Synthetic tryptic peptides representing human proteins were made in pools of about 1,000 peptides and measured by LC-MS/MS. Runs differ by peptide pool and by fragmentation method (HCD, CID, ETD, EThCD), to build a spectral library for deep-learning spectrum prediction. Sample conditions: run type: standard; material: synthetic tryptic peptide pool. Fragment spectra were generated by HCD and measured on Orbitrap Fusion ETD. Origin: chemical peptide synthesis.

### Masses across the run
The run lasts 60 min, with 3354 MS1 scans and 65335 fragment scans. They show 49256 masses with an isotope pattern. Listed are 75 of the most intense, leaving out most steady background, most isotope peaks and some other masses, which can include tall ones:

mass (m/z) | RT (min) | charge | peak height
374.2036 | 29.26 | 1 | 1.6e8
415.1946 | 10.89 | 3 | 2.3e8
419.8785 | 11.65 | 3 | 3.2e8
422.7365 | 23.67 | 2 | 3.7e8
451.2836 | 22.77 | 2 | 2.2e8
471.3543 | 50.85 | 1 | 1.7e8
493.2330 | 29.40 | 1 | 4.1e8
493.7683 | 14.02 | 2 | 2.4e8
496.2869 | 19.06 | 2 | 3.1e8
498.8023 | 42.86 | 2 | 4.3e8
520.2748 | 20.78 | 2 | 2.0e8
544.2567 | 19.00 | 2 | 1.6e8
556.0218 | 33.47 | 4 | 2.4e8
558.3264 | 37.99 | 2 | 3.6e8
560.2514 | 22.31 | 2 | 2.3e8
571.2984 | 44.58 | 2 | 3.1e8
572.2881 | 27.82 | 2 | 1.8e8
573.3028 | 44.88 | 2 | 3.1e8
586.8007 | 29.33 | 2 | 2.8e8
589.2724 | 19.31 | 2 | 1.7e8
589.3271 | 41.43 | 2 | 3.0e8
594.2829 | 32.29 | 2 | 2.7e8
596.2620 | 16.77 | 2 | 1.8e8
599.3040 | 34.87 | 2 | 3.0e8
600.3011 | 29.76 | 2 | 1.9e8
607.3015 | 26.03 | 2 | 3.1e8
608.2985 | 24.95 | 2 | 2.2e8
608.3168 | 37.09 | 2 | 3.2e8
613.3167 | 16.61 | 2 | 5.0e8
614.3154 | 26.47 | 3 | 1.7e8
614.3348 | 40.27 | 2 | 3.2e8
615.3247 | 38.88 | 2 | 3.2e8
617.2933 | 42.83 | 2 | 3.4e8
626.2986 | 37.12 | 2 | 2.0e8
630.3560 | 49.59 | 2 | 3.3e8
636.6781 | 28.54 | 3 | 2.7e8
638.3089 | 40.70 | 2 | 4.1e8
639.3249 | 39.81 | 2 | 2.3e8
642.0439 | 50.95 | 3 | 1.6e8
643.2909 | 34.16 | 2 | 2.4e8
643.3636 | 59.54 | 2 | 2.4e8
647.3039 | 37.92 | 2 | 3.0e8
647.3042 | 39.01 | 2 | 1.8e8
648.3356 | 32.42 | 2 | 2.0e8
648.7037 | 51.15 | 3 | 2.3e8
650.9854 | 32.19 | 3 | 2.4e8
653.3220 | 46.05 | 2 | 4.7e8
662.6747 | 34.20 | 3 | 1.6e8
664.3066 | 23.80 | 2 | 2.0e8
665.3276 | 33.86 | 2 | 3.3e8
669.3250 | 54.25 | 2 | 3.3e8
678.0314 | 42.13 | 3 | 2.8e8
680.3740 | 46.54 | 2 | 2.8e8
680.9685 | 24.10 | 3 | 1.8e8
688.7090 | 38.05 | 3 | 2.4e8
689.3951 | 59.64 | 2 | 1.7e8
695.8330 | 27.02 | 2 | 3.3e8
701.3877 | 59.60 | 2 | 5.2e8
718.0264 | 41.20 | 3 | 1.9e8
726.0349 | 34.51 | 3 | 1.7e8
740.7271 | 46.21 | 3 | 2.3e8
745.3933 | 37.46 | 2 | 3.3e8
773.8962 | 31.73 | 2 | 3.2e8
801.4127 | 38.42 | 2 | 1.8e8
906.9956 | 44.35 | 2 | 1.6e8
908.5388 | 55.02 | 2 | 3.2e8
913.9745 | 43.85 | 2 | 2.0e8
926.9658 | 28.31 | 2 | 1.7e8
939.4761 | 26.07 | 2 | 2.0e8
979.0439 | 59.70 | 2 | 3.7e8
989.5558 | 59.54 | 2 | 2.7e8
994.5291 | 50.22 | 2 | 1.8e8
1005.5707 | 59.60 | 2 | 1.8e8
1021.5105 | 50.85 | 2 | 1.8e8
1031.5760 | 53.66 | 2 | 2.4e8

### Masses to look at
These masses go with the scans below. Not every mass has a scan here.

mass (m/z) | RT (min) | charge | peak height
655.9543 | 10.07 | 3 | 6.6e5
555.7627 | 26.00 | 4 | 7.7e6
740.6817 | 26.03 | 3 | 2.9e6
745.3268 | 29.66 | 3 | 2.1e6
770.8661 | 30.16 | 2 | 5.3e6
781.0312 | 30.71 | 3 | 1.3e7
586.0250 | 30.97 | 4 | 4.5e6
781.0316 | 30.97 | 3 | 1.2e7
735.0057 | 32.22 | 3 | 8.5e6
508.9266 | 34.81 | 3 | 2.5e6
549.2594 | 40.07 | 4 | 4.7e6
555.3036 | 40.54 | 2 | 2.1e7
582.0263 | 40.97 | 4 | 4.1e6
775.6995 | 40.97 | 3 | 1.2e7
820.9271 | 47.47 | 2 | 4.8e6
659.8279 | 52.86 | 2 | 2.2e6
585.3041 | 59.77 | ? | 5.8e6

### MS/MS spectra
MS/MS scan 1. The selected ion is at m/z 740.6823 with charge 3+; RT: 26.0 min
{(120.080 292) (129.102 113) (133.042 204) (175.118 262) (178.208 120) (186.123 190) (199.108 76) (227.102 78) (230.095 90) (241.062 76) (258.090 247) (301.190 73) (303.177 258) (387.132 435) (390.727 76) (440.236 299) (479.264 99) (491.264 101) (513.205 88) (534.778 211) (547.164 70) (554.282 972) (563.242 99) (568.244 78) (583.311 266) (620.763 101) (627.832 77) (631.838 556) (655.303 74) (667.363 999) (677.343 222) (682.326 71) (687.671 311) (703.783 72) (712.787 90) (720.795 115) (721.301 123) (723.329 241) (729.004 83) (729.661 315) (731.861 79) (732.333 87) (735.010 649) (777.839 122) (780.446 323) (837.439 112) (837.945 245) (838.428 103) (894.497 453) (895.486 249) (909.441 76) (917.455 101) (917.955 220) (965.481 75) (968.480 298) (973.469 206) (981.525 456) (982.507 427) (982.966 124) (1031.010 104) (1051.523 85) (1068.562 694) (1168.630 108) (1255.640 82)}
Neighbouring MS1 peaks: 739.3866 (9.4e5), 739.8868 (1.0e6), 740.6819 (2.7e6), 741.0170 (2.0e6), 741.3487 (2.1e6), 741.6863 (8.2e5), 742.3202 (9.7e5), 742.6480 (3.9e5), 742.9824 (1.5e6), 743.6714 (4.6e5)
Plausible peptides:
  C(cam)PEC(cam)GKSFSVSSNLINHQR (prob. 99%)
Identified fragments: imm(F) at 120.080 | a(1) at 133.042 | y(1) at 175.118 | internal-GK at 186.123 | internal-PE-CO at 199.108 | internal-PE at 227.102 | a(2) at 230.095 | b(2) at 258.090 | y(2) at 303.177 | b(3) at 387.132 | y(6)(2+) at 390.727 | y(3) at 440.236 | y(8)(2+) at 491.264 | y(9)(2+) at 534.778 | b(4) at 547.164 | y(4) at 554.282 | y(11)(2+) at 627.832 | y(5) at 667.363 | b(13)(2+) at 720.795 | b(13)(2+) M+1 at 721.301 | prec-NH3(3+) at 735.010 | y(6) at 780.446 | y(15)(2+) at 837.439 | y(7) at 894.497 | y(7) M+1 at 895.486 | y(16)(2+) at 917.455 | y(16)(2+) M+1 at 917.955 | y(17)-NH3(2+) at 973.469 | y(8) at 981.525 | y(9)-NH3 at 1051.523 | y(9) at 1068.562

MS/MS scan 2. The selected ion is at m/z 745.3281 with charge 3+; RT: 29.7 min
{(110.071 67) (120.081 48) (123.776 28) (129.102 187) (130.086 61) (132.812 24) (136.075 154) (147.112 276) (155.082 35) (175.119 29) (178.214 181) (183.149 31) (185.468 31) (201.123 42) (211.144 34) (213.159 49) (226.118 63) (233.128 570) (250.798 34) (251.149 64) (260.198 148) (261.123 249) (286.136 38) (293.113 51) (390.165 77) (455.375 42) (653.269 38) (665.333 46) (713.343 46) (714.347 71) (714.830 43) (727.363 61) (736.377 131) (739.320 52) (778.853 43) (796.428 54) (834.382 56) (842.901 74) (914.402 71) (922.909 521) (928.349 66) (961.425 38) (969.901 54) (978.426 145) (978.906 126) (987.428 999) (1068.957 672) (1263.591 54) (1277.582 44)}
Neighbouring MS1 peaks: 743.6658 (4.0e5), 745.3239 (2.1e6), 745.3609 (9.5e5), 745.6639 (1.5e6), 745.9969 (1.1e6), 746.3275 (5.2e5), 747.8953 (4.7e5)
Plausible peptides:
  PYEC(cam)QEC(cam)GERFIC(cam)GSTLK (prob. 99%)
Identified fragments: imm(F) at 120.081 | y(1)-H2O at 129.102 | y(1)-NH3 at 130.086 | imm(Y) at 136.075 | y(1) at 147.112 | a(2) at 233.128 | y(2) at 260.198 | b(2) at 261.123 | internal-YE at 293.113 | b(3) at 390.165 | y(6) at 665.333 | y(12)(2+) at 714.347 | prec-H2O(3+) at 739.320 | y(13)(2+) at 778.853 | y(14)-NH3(2+) at 834.382 | y(14)(2+) at 842.901 | y(15)-NH3(2+) at 914.402 | y(15)(2+) at 922.909 | b(15)-H2O(2+) at 928.349 | y(16)-H2O(2+) at 978.426 | y(16)(2+) at 987.428 | y(17)(2+) at 1068.957

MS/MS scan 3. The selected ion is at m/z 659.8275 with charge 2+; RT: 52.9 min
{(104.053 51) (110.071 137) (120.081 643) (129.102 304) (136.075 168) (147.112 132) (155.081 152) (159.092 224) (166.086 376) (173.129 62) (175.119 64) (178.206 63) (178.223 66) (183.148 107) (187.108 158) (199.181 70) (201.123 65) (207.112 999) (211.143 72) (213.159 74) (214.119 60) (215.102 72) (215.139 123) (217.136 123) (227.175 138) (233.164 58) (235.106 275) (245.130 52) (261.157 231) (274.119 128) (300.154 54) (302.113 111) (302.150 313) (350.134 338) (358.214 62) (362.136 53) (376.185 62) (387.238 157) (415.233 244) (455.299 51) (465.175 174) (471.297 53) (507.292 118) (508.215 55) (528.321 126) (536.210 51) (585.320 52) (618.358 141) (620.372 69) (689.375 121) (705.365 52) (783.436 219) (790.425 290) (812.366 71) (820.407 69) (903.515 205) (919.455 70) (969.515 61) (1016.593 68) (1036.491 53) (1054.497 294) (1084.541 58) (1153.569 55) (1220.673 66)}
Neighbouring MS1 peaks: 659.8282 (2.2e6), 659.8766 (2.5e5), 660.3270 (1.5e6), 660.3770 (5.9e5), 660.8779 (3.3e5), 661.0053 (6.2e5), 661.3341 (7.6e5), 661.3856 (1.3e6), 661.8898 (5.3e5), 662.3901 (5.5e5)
Plausible peptides:
  SFDWYLKNVF (prob. 99%)
Identified fragments: imm(F) at 120.081 | imm(Y) at 136.075 | imm(W) at 159.092 | y(1) at 166.086 | a(2) at 207.112 | internal-NV at 214.119 | b(2) at 235.106 | internal-DW-CO at 274.119 | internal-DW at 302.113 | b(3) at 350.134 | internal-LKNV at 455.299 | internal-DWY at 465.175 | y(4) at 507.292 | a(4) at 508.215 | b(4) at 536.210 | y(5) at 620.372 | y(6) at 783.436 | b(6) at 812.366 | y(7) at 969.515 | b(8)-H2O at 1036.491 | b(8) at 1054.497 | y(8) at 1084.541 | b(9) at 1153.569

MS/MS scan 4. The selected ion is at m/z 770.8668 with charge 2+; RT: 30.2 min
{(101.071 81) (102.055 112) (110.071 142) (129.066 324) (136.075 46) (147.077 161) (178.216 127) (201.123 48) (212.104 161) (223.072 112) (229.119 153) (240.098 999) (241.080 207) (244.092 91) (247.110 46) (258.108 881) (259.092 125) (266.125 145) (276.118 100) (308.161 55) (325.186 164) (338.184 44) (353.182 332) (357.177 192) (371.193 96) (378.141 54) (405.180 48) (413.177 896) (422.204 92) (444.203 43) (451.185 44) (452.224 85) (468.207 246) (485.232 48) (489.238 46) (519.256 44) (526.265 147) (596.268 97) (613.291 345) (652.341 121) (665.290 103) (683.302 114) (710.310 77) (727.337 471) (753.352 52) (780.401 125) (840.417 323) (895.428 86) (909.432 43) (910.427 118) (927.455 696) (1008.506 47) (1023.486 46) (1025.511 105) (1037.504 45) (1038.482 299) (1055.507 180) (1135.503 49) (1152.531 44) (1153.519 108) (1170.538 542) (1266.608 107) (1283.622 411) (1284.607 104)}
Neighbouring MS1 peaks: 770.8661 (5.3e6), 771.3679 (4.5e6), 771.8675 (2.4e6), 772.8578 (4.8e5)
Plausible peptides:
  EQLDQSLNSLHQE (prob. 99%)
Identified fragments: imm(Q) at 101.071 | a(1) at 102.055 | imm(H) at 110.071 | internal-SL at 201.123 | internal-LD at 229.119 | b(2)-H2O at 240.098 | b(2)-NH3 at 241.080 | internal-DQ at 244.092 | b(2) at 258.108 | y(2)-NH3 at 259.092 | internal-HQ at 266.125 | y(2) at 276.118 | internal-SLH at 338.184 | b(3)-H2O at 353.182 | internal-QLD at 357.177 | b(3) at 371.193 | y(3) at 413.177 | internal-LDQS at 444.203 | internal-NSLH at 452.224 | b(4)-H2O at 468.207 | internal-QLDQ at 485.232 | y(9)-H2O(2+) at 519.256 | y(4) at 526.265 | b(5)-H2O at 596.268 | y(5) at 613.291 | b(6)-H2O at 683.302 | y(6)-NH3 at 710.310 | y(6) at 727.337 | y(7) at 840.417 | b(8)-H2O at 910.427 | y(8) at 927.455 | y(9)-H2O at 1037.504 | y(9)-NH3 at 1038.482 | y(9) at 1055.507 | y(10)-H2O at 1152.531 | y(10)-NH3 at 1153.519 | y(10) at 1170.538 | y(11) at 1283.622 | y(11) M+1 at 1284.607

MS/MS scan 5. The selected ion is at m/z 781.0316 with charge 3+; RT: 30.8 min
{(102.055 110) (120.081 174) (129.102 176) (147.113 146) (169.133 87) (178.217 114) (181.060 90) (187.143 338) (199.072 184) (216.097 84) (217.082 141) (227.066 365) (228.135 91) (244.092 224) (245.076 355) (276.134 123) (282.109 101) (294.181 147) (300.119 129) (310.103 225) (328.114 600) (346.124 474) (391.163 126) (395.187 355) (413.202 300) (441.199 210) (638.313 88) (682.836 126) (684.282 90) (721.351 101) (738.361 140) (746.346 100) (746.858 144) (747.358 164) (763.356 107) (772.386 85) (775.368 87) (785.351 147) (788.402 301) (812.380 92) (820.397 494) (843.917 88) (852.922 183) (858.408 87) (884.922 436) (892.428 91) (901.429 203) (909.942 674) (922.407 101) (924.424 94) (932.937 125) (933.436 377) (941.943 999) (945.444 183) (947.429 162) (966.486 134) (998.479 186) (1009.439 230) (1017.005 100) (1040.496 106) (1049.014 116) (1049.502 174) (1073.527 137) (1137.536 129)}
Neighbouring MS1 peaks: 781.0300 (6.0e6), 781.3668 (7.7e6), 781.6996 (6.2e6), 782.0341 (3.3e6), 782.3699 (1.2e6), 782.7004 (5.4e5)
Plausible peptides:
  EDTINEFQNLKSHM(ox)ENTFK (prob. 99%)
Identified fragments: a(1) at 102.055 | imm(F) at 120.081 | y(1)-H2O at 129.102 | y(1) at 147.113 | internal-NT at 216.097 | a(2) at 217.082 | b(2)-H2O at 227.066 | internal-IN at 228.135 | internal-NE at 244.092 | b(2) at 245.076 | internal-FQ at 276.134 | y(2) at 294.181 | b(3)-H2O at 328.114 | b(3) at 346.124 | internal-NEF at 391.163 | b(4)-H2O at 441.199 | y(5) at 638.313 | y(11)(2+) at 682.836 | b(6)-H2O at 684.282 | y(6)-CH4SO at 721.351 | y(12)(2+) at 746.858 | y(12)(2+) M+1 at 747.358 | y(6) at 785.351 | y(13)-CH4SO(2+) at 788.402 | y(13)(2+) at 820.397 | y(14)-CH4SO(2+) at 852.922 | y(7)-CH4SO at 858.408 | y(14)(2+) at 884.922 | y(15)-CH4SO(2+) at 909.942 | y(7) at 922.407 | y(15)-H2O(2+) at 932.937 | y(15)-NH3(2+) at 933.436 | y(15)(2+) at 941.943 | y(8)-CH4SO at 945.444 | y(16)-CH4SO(2+) at 966.486 | y(16)(2+) at 998.479 | y(8) at 1009.439 | y(17)-CH4SO(2+) at 1017.005 | y(17)-NH3(2+) at 1040.496 | y(17)(2+) at 1049.014 | y(17)(2+) M+1 at 1049.502 | y(9)-CH4SO at 1073.527 | y(9) at 1137.536

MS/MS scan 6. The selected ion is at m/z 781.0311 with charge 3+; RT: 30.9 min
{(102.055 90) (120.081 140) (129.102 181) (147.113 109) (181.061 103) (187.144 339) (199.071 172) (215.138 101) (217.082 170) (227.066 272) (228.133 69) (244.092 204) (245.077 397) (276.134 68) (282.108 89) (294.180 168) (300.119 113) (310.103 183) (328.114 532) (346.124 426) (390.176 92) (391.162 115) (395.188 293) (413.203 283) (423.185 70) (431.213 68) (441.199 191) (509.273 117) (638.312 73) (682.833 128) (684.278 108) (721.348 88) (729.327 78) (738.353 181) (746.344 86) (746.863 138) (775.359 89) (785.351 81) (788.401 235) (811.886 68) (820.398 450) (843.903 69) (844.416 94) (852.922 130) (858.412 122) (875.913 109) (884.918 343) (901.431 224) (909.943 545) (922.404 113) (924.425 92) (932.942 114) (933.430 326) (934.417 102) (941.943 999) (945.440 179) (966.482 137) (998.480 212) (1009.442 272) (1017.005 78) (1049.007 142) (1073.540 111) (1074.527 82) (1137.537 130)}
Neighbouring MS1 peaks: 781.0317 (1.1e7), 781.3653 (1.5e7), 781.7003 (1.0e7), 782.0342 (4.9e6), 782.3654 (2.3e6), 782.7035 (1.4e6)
Same precursor as scan 5 and at about the same time. Recurring here: that scan's y(9), y(11)(2+), y(12)(2+), y(13)(2+), y(14)(2+), y(15)(2+), y(16)(2+) and y(17)(2+).
Plausible peptides:
  EDTINEFQNLKSHM(ox)ENTFK (prob. 99%)
Identified fragments: a(1) at 102.055 | imm(F) at 120.081 | y(1)-H2O at 129.102 | y(1) at 147.113 | internal-TI-CO at 187.144 | internal-TI at 215.138 | a(2) at 217.082 | b(2)-H2O at 227.066 | internal-IN at 228.133 | internal-NE at 244.092 | b(2) at 245.077 | internal-FQ at 276.134 | y(2) at 294.180 | b(3)-H2O at 328.114 | b(3) at 346.124 | internal-FQN at 390.176 | internal-NEF at 391.162 | b(4)-H2O at 441.199 | y(4) at 509.273 | y(5) at 638.312 | y(11)(2+) at 682.833 | b(6)-H2O at 684.278 | y(6)-CH4SO at 721.348 | y(12)-NH3(2+) at 738.353 | y(12)(2+) at 746.863 | prec-NH3(3+) at 775.359 | y(6) at 785.351 | y(13)-CH4SO(2+) at 788.401 | y(13)-NH3(2+) at 811.886 | y(13)(2+) at 820.398 | y(14)-CH4SO(2+) at 852.922 | y(7)-CH4SO at 858.412 | y(14)-H2O(2+) at 875.913 | y(14)(2+) at 884.918 | y(15)-CH4SO(2+) at 909.943 | y(7) at 922.404 | y(15)-H2O(2+) at 932.942 | y(15)-NH3(2+) at 933.430 | y(15)(2+) at 941.943 | y(8)-CH4SO at 945.440 | y(16)-CH4SO(2+) at 966.482 | y(16)(2+) at 998.480 | y(8) at 1009.442 | y(17)-CH4SO(2+) at 1017.005 | y(17)(2+) at 1049.007 | y(9)-CH4SO at 1073.540 | y(9)-CH4SO M+1 at 1074.527 | y(9) at 1137.537

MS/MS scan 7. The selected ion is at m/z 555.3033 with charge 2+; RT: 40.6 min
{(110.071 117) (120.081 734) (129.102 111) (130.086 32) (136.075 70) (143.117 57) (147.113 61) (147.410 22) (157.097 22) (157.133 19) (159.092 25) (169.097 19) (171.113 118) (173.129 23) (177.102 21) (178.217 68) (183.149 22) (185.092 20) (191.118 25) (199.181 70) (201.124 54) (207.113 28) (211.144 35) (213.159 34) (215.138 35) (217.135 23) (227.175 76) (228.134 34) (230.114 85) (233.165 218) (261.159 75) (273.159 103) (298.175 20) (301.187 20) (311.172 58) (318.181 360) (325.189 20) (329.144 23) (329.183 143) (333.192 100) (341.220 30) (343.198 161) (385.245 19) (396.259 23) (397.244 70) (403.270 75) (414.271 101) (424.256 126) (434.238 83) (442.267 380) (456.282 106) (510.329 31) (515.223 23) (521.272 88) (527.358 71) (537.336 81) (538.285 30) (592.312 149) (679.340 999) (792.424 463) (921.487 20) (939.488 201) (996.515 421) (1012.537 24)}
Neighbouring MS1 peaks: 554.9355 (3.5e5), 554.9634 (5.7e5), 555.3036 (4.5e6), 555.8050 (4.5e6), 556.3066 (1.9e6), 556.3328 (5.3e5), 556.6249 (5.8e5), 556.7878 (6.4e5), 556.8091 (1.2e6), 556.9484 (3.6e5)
Plausible peptides:
  LGFISASTWK (prob. 99%)
Identified fragments: imm(F) at 120.081 | y(1)-H2O at 129.102 | y(1)-NH3 at 130.086 | a(2) at 143.117 | y(1) at 147.113 | imm(W) at 159.092 | b(2) at 171.113 | internal-IS-CO at 173.129 | internal-IS at 201.124 | internal-FI-CO at 233.165 | internal-FI at 261.159 | b(3) at 318.181 | y(2) at 333.192 | y(3) at 434.238 | y(4) at 521.272 | y(5) at 592.312 | y(6) at 679.340 | y(7) at 792.424 | y(8)-H2O at 921.487 | y(8) at 939.488 | y(9) at 996.515

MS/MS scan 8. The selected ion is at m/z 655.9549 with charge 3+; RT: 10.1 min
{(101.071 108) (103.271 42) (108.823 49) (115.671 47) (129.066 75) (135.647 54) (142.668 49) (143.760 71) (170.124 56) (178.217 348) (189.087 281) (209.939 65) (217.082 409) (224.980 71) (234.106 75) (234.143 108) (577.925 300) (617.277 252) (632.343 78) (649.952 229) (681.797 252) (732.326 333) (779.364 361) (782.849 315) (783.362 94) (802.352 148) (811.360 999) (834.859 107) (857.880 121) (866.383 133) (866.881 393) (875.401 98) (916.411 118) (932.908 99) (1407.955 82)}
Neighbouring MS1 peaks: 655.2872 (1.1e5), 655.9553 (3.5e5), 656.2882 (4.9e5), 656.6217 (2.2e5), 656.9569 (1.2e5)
Plausible peptides:
  TDQGTTESTEHM(ox)GQNVSK (prob. 99%)
Identified fragments: imm(Q) at 101.071 | a(2) at 189.087 | b(2) at 217.082 | y(2) at 234.143 | y(11)(2+) at 617.277 | y(6) at 632.343 | prec-H2O(3+) at 649.952 | y(12)(2+) at 681.797 | y(13)(2+) at 732.326 | y(7) at 779.364 | y(14)(2+) at 782.849 | y(14)(2+) M+1 at 783.362 | b(8)-H2O at 802.352 | y(15)(2+) at 811.360 | b(16)-H2O(2+) at 857.880 | y(16)-H2O(2+) at 866.383 | b(16)(2+) at 866.881 | y(16)(2+) at 875.401 | y(8) at 916.411 | y(17)(2+) at 932.908

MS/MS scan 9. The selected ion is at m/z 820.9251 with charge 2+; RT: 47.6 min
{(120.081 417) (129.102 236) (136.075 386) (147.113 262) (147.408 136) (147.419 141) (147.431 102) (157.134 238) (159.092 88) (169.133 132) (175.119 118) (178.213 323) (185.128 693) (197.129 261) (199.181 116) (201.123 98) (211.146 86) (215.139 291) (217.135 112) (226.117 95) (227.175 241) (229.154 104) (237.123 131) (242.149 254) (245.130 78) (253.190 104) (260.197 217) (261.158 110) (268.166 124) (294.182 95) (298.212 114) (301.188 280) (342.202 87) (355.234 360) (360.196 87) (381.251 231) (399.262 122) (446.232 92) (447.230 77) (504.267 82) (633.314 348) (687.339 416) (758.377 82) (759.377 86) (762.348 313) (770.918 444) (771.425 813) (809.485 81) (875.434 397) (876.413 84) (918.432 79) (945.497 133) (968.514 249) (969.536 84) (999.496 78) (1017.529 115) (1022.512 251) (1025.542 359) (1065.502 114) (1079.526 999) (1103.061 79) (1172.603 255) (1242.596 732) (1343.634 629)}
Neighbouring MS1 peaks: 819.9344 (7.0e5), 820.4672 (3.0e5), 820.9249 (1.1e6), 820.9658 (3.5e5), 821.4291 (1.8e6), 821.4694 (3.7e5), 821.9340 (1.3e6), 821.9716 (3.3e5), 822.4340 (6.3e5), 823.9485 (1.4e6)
Plausible peptides:
  LALTYGFLEEEDLK (prob. 99%)
Identified fragments: imm(F) at 120.081 | y(1)-H2O at 129.102 | imm(Y) at 136.075 | y(1) at 147.113 | a(2) at 157.134 | b(2) at 185.128 | internal-LT-H2O at 197.129 | internal-LT at 215.139 | y(2) at 260.197 | internal-FL at 261.158 | b(3) at 298.212 | b(4)-H2O at 381.251 | b(4) at 399.262 | internal-GFLE at 447.230 | y(4) at 504.267 | y(5) at 633.314 | y(6) at 762.348 | y(7) at 875.434 | y(8) at 1022.512 | y(9) at 1079.526 | y(10) at 1242.596 | y(11) at 1343.634

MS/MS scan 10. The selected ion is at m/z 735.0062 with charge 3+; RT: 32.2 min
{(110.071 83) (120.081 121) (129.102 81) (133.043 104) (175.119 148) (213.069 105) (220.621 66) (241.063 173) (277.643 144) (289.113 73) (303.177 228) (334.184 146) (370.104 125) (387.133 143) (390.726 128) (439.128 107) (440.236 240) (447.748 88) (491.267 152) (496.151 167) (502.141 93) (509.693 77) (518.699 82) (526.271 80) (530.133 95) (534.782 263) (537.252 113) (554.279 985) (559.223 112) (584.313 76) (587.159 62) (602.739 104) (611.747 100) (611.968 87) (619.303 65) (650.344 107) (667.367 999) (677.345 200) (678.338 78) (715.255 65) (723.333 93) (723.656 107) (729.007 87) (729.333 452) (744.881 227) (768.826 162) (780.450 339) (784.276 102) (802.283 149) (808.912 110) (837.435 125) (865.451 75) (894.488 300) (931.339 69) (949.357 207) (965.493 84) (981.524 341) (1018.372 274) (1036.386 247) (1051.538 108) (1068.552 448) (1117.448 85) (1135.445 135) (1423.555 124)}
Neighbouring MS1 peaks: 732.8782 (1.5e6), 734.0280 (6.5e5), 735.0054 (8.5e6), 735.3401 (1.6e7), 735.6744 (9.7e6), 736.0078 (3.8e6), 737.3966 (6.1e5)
Relative to scan 1, the neutral mass is about 17.03 Da lighter. Recurring here: scan 1's y(6), y(6)(2+), y(7), y(8), y(8)(2+), y(9), y(9)(2+) and y(15)(2+). Shifted by that mass: scan 1's b(2) to 241.063, b(3) to 370.104, b(4) to 530.133.
Plausible peptides:
  C(pyrocam)PEC(cam)GKSFSVSSNLINHQR (prob. 75%)
Identified fragments: imm(H) at 110.071 | imm(F) at 120.081 | imm(C(cam)) at 133.043 | y(1) at 175.119 | a(2) at 213.069 | y(3)(2+) at 220.621 | b(2) at 241.063 | y(4)(2+) at 277.643 | internal-SSN at 289.113 | y(2) at 303.177 | y(5)(2+) at 334.184 | b(3) at 370.104 | internal-PEC(cam) at 387.133 | y(6)(2+) at 390.726 | y(3) at 440.236 | y(7)(2+) at 447.748 | y(8)(2+) at 491.267 | a(4) at 502.141 | b(9)-H2O(2+) at 509.693 | b(9)(2+) at 518.699 | y(9)-NH3(2+) at 526.271 | b(4) at 530.133 | y(9)(2+) at 534.782 | y(4)-NH3 at 537.252 | y(4) at 554.279 | b(10)-H2O(2+) at 559.223 | y(10)(2+) at 584.313 | b(5) at 587.159 | b(11)-H2O(2+) at 602.739 | b(11)(2+) at 611.747 | y(16)(3+) at 611.968 | y(5)-NH3 at 650.344 | y(5) at 667.367 | b(6) at 715.255 | prec-H2O(3+) at 729.007 | prec-NH3(3+) at 729.333 | y(13)(2+) at 744.881 | b(14)(2+) at 768.826 | y(6) at 780.450 | b(7)-H2O at 784.276 | b(7) at 802.283 | y(15)(2+) at 837.435 | y(7) at 894.488 | b(8)-H2O at 931.339 | b(8) at 949.357 | y(8) at 981.524 | b(9)-H2O at 1018.372 | b(9) at 1036.386 | y(9)-NH3 at 1051.538 | y(9) at 1068.552 | b(10)-H2O at 1117.448 | b(10) at 1135.445 | b(13) at 1423.555

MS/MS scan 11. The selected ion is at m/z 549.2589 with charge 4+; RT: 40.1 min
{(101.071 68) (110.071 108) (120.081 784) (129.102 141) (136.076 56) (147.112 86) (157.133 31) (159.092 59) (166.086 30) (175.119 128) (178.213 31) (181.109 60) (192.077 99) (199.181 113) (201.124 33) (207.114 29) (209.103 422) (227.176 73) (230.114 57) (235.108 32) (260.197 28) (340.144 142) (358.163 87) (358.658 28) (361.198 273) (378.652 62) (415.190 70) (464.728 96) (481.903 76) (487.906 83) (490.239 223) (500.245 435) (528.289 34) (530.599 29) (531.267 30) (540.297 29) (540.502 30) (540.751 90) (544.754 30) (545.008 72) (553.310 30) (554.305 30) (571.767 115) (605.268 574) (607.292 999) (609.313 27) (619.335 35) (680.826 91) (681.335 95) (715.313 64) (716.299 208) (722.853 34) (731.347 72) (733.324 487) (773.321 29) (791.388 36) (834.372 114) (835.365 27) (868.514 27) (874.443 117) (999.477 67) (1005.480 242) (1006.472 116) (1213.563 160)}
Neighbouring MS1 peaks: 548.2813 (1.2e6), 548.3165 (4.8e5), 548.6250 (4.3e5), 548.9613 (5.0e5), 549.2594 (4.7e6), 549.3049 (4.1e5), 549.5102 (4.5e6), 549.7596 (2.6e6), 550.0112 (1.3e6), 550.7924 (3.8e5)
Plausible peptides:
  AHMAFRDVAVDFTQDEWR (prob. 99%)
Identified fragments: imm(Q) at 101.071 | imm(H) at 110.071 | imm(F) at 120.081 | imm(W) at 159.092 | y(1) at 175.119 | b(2) at 209.103 | internal-TQ at 230.114 | b(3) at 340.144 | y(5)-H2O(2+) at 358.163 | y(5)-NH3(2+) at 358.658 | y(2) at 361.198 | b(7)(2+) at 415.190 | b(8)(2+) at 464.728 | b(13)(3+) at 487.906 | y(3) at 490.239 | b(9)(2+) at 500.245 | prec-H2O(4+) at 544.754 | prec-NH3(4+) at 545.008 | y(4) at 605.268 | b(11)(2+) at 607.292 | b(12)(2+) at 680.826 | b(12)(2+) M+1 at 681.335 | y(5)-H2O at 715.313 | y(5)-NH3 at 716.299 | b(13)(2+) at 731.347 | y(5) at 733.324 | y(6) at 834.372 | y(6) M+1 at 835.365 | b(9) at 999.477 | b(11) at 1213.563

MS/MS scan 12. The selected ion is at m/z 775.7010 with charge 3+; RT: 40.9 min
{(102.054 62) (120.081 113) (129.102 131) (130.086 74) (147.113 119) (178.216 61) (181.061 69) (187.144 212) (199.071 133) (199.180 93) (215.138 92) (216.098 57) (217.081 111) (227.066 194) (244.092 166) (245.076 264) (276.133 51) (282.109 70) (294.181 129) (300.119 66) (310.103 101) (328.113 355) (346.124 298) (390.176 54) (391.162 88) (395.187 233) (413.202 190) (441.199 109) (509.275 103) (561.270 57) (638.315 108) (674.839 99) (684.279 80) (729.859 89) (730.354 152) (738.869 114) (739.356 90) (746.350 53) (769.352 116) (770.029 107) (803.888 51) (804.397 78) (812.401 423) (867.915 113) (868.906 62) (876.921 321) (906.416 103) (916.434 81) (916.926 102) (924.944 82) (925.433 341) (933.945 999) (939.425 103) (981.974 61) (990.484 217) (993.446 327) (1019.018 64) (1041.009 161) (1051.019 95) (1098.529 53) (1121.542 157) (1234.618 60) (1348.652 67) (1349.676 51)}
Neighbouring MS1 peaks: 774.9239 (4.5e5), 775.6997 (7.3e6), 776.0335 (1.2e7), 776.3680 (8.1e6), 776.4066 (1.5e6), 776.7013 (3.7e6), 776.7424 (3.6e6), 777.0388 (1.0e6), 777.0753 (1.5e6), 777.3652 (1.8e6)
Compared with scan 6, this peptide measures about 15.99 Da lighter. Recurring here: that scan's b(2), b(3), y(1), y(2), y(4) and y(5). Moved by the same mass, divided by the ion's charge: that scan's y(6) to 769.352, y(7) to 906.416, y(8) to 993.446, y(9) to 1121.542, y(11)(2+) to 674.839.
Plausible peptides:
  EDTINEFQNLKSHMENTFK (prob. 99%)
Identified fragments: a(1) at 102.054 | imm(F) at 120.081 | y(1)-H2O at 129.102 | y(1)-NH3 at 130.086 | y(1) at 147.113 | internal-TI-CO at 187.144 | internal-TI at 215.138 | internal-NT at 216.098 | a(2) at 217.081 | b(2)-H2O at 227.066 | internal-NE at 244.092 | b(2) at 245.076 | internal-FQ at 276.133 | y(2) at 294.181 | b(3)-H2O at 328.113 | b(3) at 346.124 | internal-FQN at 390.176 | internal-NEF at 391.162 | b(4)-H2O at 441.199 | y(4) at 509.275 | y(9)(2+) at 561.270 | y(5) at 638.315 | y(11)(2+) at 674.839 | b(6)-H2O at 684.279 | y(12)-H2O(2+) at 729.859 | y(12)-NH3(2+) at 730.354 | y(12)(2+) at 738.869 | y(6) at 769.352 | prec-NH3(3+) at 770.029 | y(13)-NH3(2+) at 803.888 | y(13)-NH3(2+) M+1 at 804.397 | y(13)(2+) at 812.401 | y(14)-H2O(2+) at 867.915 | y(14)(2+) at 876.921 | y(7) at 906.416 | y(15)-H2O(2+) at 924.944 | y(15)-NH3(2+) at 925.433 | y(15)(2+) at 933.945 | y(16)-NH3(2+) at 981.974 | y(16)(2+) at 990.484 | y(8) at 993.446 | y(17)(2+) at 1041.009 | y(18)(2+) at 1098.529 | y(9) at 1121.542 | y(10) at 1234.618

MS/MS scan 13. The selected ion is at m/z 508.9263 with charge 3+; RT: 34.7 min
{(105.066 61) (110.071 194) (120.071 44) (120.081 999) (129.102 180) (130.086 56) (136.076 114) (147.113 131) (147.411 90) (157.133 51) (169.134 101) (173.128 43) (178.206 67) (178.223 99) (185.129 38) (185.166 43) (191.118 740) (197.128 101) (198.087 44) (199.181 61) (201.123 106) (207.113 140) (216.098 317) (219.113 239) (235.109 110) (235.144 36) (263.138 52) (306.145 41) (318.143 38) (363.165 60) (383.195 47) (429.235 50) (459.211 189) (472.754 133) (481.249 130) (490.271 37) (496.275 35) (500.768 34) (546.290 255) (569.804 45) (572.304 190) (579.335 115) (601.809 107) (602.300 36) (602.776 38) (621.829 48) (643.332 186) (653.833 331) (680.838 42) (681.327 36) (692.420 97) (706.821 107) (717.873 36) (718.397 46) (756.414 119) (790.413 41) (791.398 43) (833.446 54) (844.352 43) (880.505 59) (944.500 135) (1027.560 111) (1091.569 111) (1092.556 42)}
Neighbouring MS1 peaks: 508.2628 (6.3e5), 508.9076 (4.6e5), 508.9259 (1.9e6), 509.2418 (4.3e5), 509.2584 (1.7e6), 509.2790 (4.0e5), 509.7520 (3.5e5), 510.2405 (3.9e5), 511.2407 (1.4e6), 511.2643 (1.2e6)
Plausible peptides:
  AFSQFSTLALHM(ox)R (prob. 99%)
Identified fragments: imm(H) at 110.071 | imm(F) at 120.081 | internal-LA-CO at 157.133 | internal-LA at 185.129 | a(2) at 191.118 | internal-SQ-H2O at 198.087 | internal-FS-CO at 207.113 | internal-SQ at 216.098 | b(2) at 219.113 | internal-FS at 235.109 | b(3) at 306.145 | internal-FSQ at 363.165 | y(7)(2+) at 429.235 | y(3) at 459.211 | y(8)(2+) at 472.754 | y(9)(2+) at 546.290 | y(4) at 572.304 | y(5)-CH4SO at 579.335 | y(10)-NH3(2+) at 601.809 | b(11)(2+) at 602.300 | y(11)-CH4SO(2+) at 621.829 | y(5) at 643.332 | y(11)(2+) at 653.833 | y(6)-CH4SO at 692.420 | y(6) at 756.414 | y(8)-CH4SO at 880.505 | y(8) at 944.500 | y(9)-CH4SO at 1027.560 | y(9) at 1091.569 | y(9) M+1 at 1092.556

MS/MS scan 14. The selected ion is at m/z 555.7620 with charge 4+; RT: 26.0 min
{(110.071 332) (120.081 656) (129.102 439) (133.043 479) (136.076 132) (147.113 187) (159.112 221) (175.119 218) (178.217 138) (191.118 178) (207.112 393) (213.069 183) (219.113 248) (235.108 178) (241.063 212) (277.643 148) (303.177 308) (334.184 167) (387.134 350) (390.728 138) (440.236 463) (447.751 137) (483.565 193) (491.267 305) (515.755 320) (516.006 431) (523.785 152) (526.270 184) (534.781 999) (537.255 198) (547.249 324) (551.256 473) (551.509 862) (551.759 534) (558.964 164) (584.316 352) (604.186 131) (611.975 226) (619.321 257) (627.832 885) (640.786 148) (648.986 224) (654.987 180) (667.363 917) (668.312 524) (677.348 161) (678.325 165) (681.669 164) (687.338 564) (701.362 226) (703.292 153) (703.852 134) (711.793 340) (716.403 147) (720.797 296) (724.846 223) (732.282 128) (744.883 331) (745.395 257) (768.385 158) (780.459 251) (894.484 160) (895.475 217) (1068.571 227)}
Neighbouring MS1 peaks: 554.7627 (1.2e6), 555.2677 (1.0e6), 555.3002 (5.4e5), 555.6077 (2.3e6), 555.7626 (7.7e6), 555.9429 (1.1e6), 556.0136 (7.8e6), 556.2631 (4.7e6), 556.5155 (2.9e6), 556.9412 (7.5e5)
The same neutral mass as scan 1, in a different charge state and at about the same time. Shared peaks include scan 1's y(2), y(3), y(5), y(6)(2+), y(7), y(8)(2+), y(9)(2+) and y(11)(2+).
Plausible peptides:
  C(cam)PEC(cam)GKSFSVSSNLINHQR (prob. 99%)
Identified fragments: imm(H) at 110.071 | imm(F) at 120.081 | a(1) at 133.043 | y(1) at 175.119 | internal-SF-CO at 207.112 | internal-SF at 235.108 | y(4)(2+) at 277.643 | y(2) at 303.177 | y(5)(2+) at 334.184 | b(3) at 387.134 | y(6)(2+) at 390.728 | y(3) at 440.236 | y(7)(2+) at 447.751 | y(8)(2+) at 491.267 | y(18)(4+) at 515.755 | y(18)(4+) M+1 at 516.006 | y(9)-NH3(2+) at 526.270 | y(9)(2+) at 534.781 | y(4)-NH3 at 537.255 | prec-H2O(4+) at 551.256 | prec-NH3(4+) at 551.509 | prec-NH3(4+) M+1 at 551.759 | y(10)(2+) at 584.316 | b(5) at 604.186 | y(16)(3+) at 611.975 | y(11)-NH3(2+) at 619.321 | y(11)(2+) at 627.832 | y(17)(3+) at 654.987 | y(5) at 667.363 | y(18)(3+) at 687.338 | y(12)(2+) at 701.362 | b(13)-H2O(2+) at 711.793 | b(13)(2+) at 720.797 | b(6) at 732.282 | y(13)(2+) at 744.883 | y(13)(2+) M+1 at 745.395 | y(7) at 894.484

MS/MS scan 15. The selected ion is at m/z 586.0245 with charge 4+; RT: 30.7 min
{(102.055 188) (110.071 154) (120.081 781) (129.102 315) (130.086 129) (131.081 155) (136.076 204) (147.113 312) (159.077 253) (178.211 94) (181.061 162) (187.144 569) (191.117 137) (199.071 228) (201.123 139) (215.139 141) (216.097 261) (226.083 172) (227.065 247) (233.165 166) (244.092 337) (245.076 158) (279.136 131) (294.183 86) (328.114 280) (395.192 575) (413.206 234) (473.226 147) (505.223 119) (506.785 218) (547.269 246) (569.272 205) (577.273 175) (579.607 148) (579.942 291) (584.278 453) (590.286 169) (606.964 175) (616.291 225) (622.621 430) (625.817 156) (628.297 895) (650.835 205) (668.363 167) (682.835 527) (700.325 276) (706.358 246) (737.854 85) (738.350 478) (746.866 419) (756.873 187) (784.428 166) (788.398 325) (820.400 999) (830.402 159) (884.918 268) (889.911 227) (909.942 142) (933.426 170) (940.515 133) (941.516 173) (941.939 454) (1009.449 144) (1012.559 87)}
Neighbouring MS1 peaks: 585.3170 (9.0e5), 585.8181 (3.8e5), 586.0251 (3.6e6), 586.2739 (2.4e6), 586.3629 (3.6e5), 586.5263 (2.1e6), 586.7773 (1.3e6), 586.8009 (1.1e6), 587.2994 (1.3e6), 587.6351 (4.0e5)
Same neutral mass as scan 6, at another charge and at about the same time. The peaks in common include scan 6's y(1), y(2), y(8), y(11)(2+), y(12)(2+), y(13)(2+), y(14)(2+) and y(15)(2+).
Plausible peptides:
  EDTINEFQNLKSHM(ox)ENTFK (prob. 99%)
Identified fragments: a(1) at 102.055 | imm(H) at 110.071 | imm(F) at 120.081 | y(1)-H2O at 129.102 | y(1)-NH3 at 130.086 | y(1) at 147.113 | internal-TI-CO at 187.144 | internal-TI at 215.139 | internal-NT at 216.097 | internal-NE-H2O at 226.083 | b(2)-H2O at 227.065 | internal-NE at 244.092 | b(2) at 245.076 | y(2) at 294.183 | b(3)-H2O at 328.114 | y(8)-CH4SO(2+) at 473.226 | y(8)(2+) at 505.223 | y(13)(3+) at 547.269 | y(9)(2+) at 569.272 | y(14)(3+) at 590.286 | y(10)(2+) at 625.817 | y(15)(3+) at 628.297 | y(11)-CH4SO(2+) at 650.835 | y(11)(2+) at 682.835 | y(12)-H2O(2+) at 737.854 | y(12)-NH3(2+) at 738.350 | y(12)(2+) at 746.866 | y(13)-CH4SO(2+) at 788.398 | y(13)(2+) at 820.400 | y(14)(2+) at 884.918 | y(15)-CH4SO(2+) at 909.942 | y(15)-NH3(2+) at 933.426 | y(15)(2+) at 941.939 | y(8) at 1009.449

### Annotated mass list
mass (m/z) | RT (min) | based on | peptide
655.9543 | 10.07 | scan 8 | TDQGTTESTEHM(ox)GQNVSK
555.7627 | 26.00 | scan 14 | C(cam)PEC(cam)GKSFSVSSNLINHQR
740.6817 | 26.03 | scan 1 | C(cam)PEC(cam)GKSFSVSSNLINHQR
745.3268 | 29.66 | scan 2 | PYEC(cam)QEC(cam)GERFIC(cam)GSTLK
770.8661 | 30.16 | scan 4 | EQLDQSLNSLHQE
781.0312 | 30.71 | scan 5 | EDTINEFQNLKSHM(ox)ENTFK
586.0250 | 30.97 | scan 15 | EDTINEFQNLKSHM(ox)ENTFK
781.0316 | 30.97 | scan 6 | EDTINEFQNLKSHM(ox)ENTFK
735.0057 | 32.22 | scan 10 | C(pyrocam)PEC(cam)GKSFSVSSNLINHQR (uncertain)
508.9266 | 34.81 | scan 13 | AFSQFSTLALHM(ox)R
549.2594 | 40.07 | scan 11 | AHMAFRDVAVDFTQDEWR
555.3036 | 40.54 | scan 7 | LGFISASTWK
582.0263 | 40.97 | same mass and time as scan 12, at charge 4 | EDTINEFQNLKSHMENTFK
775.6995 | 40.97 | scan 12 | EDTINEFQNLKSHMENTFK
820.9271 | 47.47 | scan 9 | LALTYGFLEEEDLK
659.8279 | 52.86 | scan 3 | SFDWYLKNVF
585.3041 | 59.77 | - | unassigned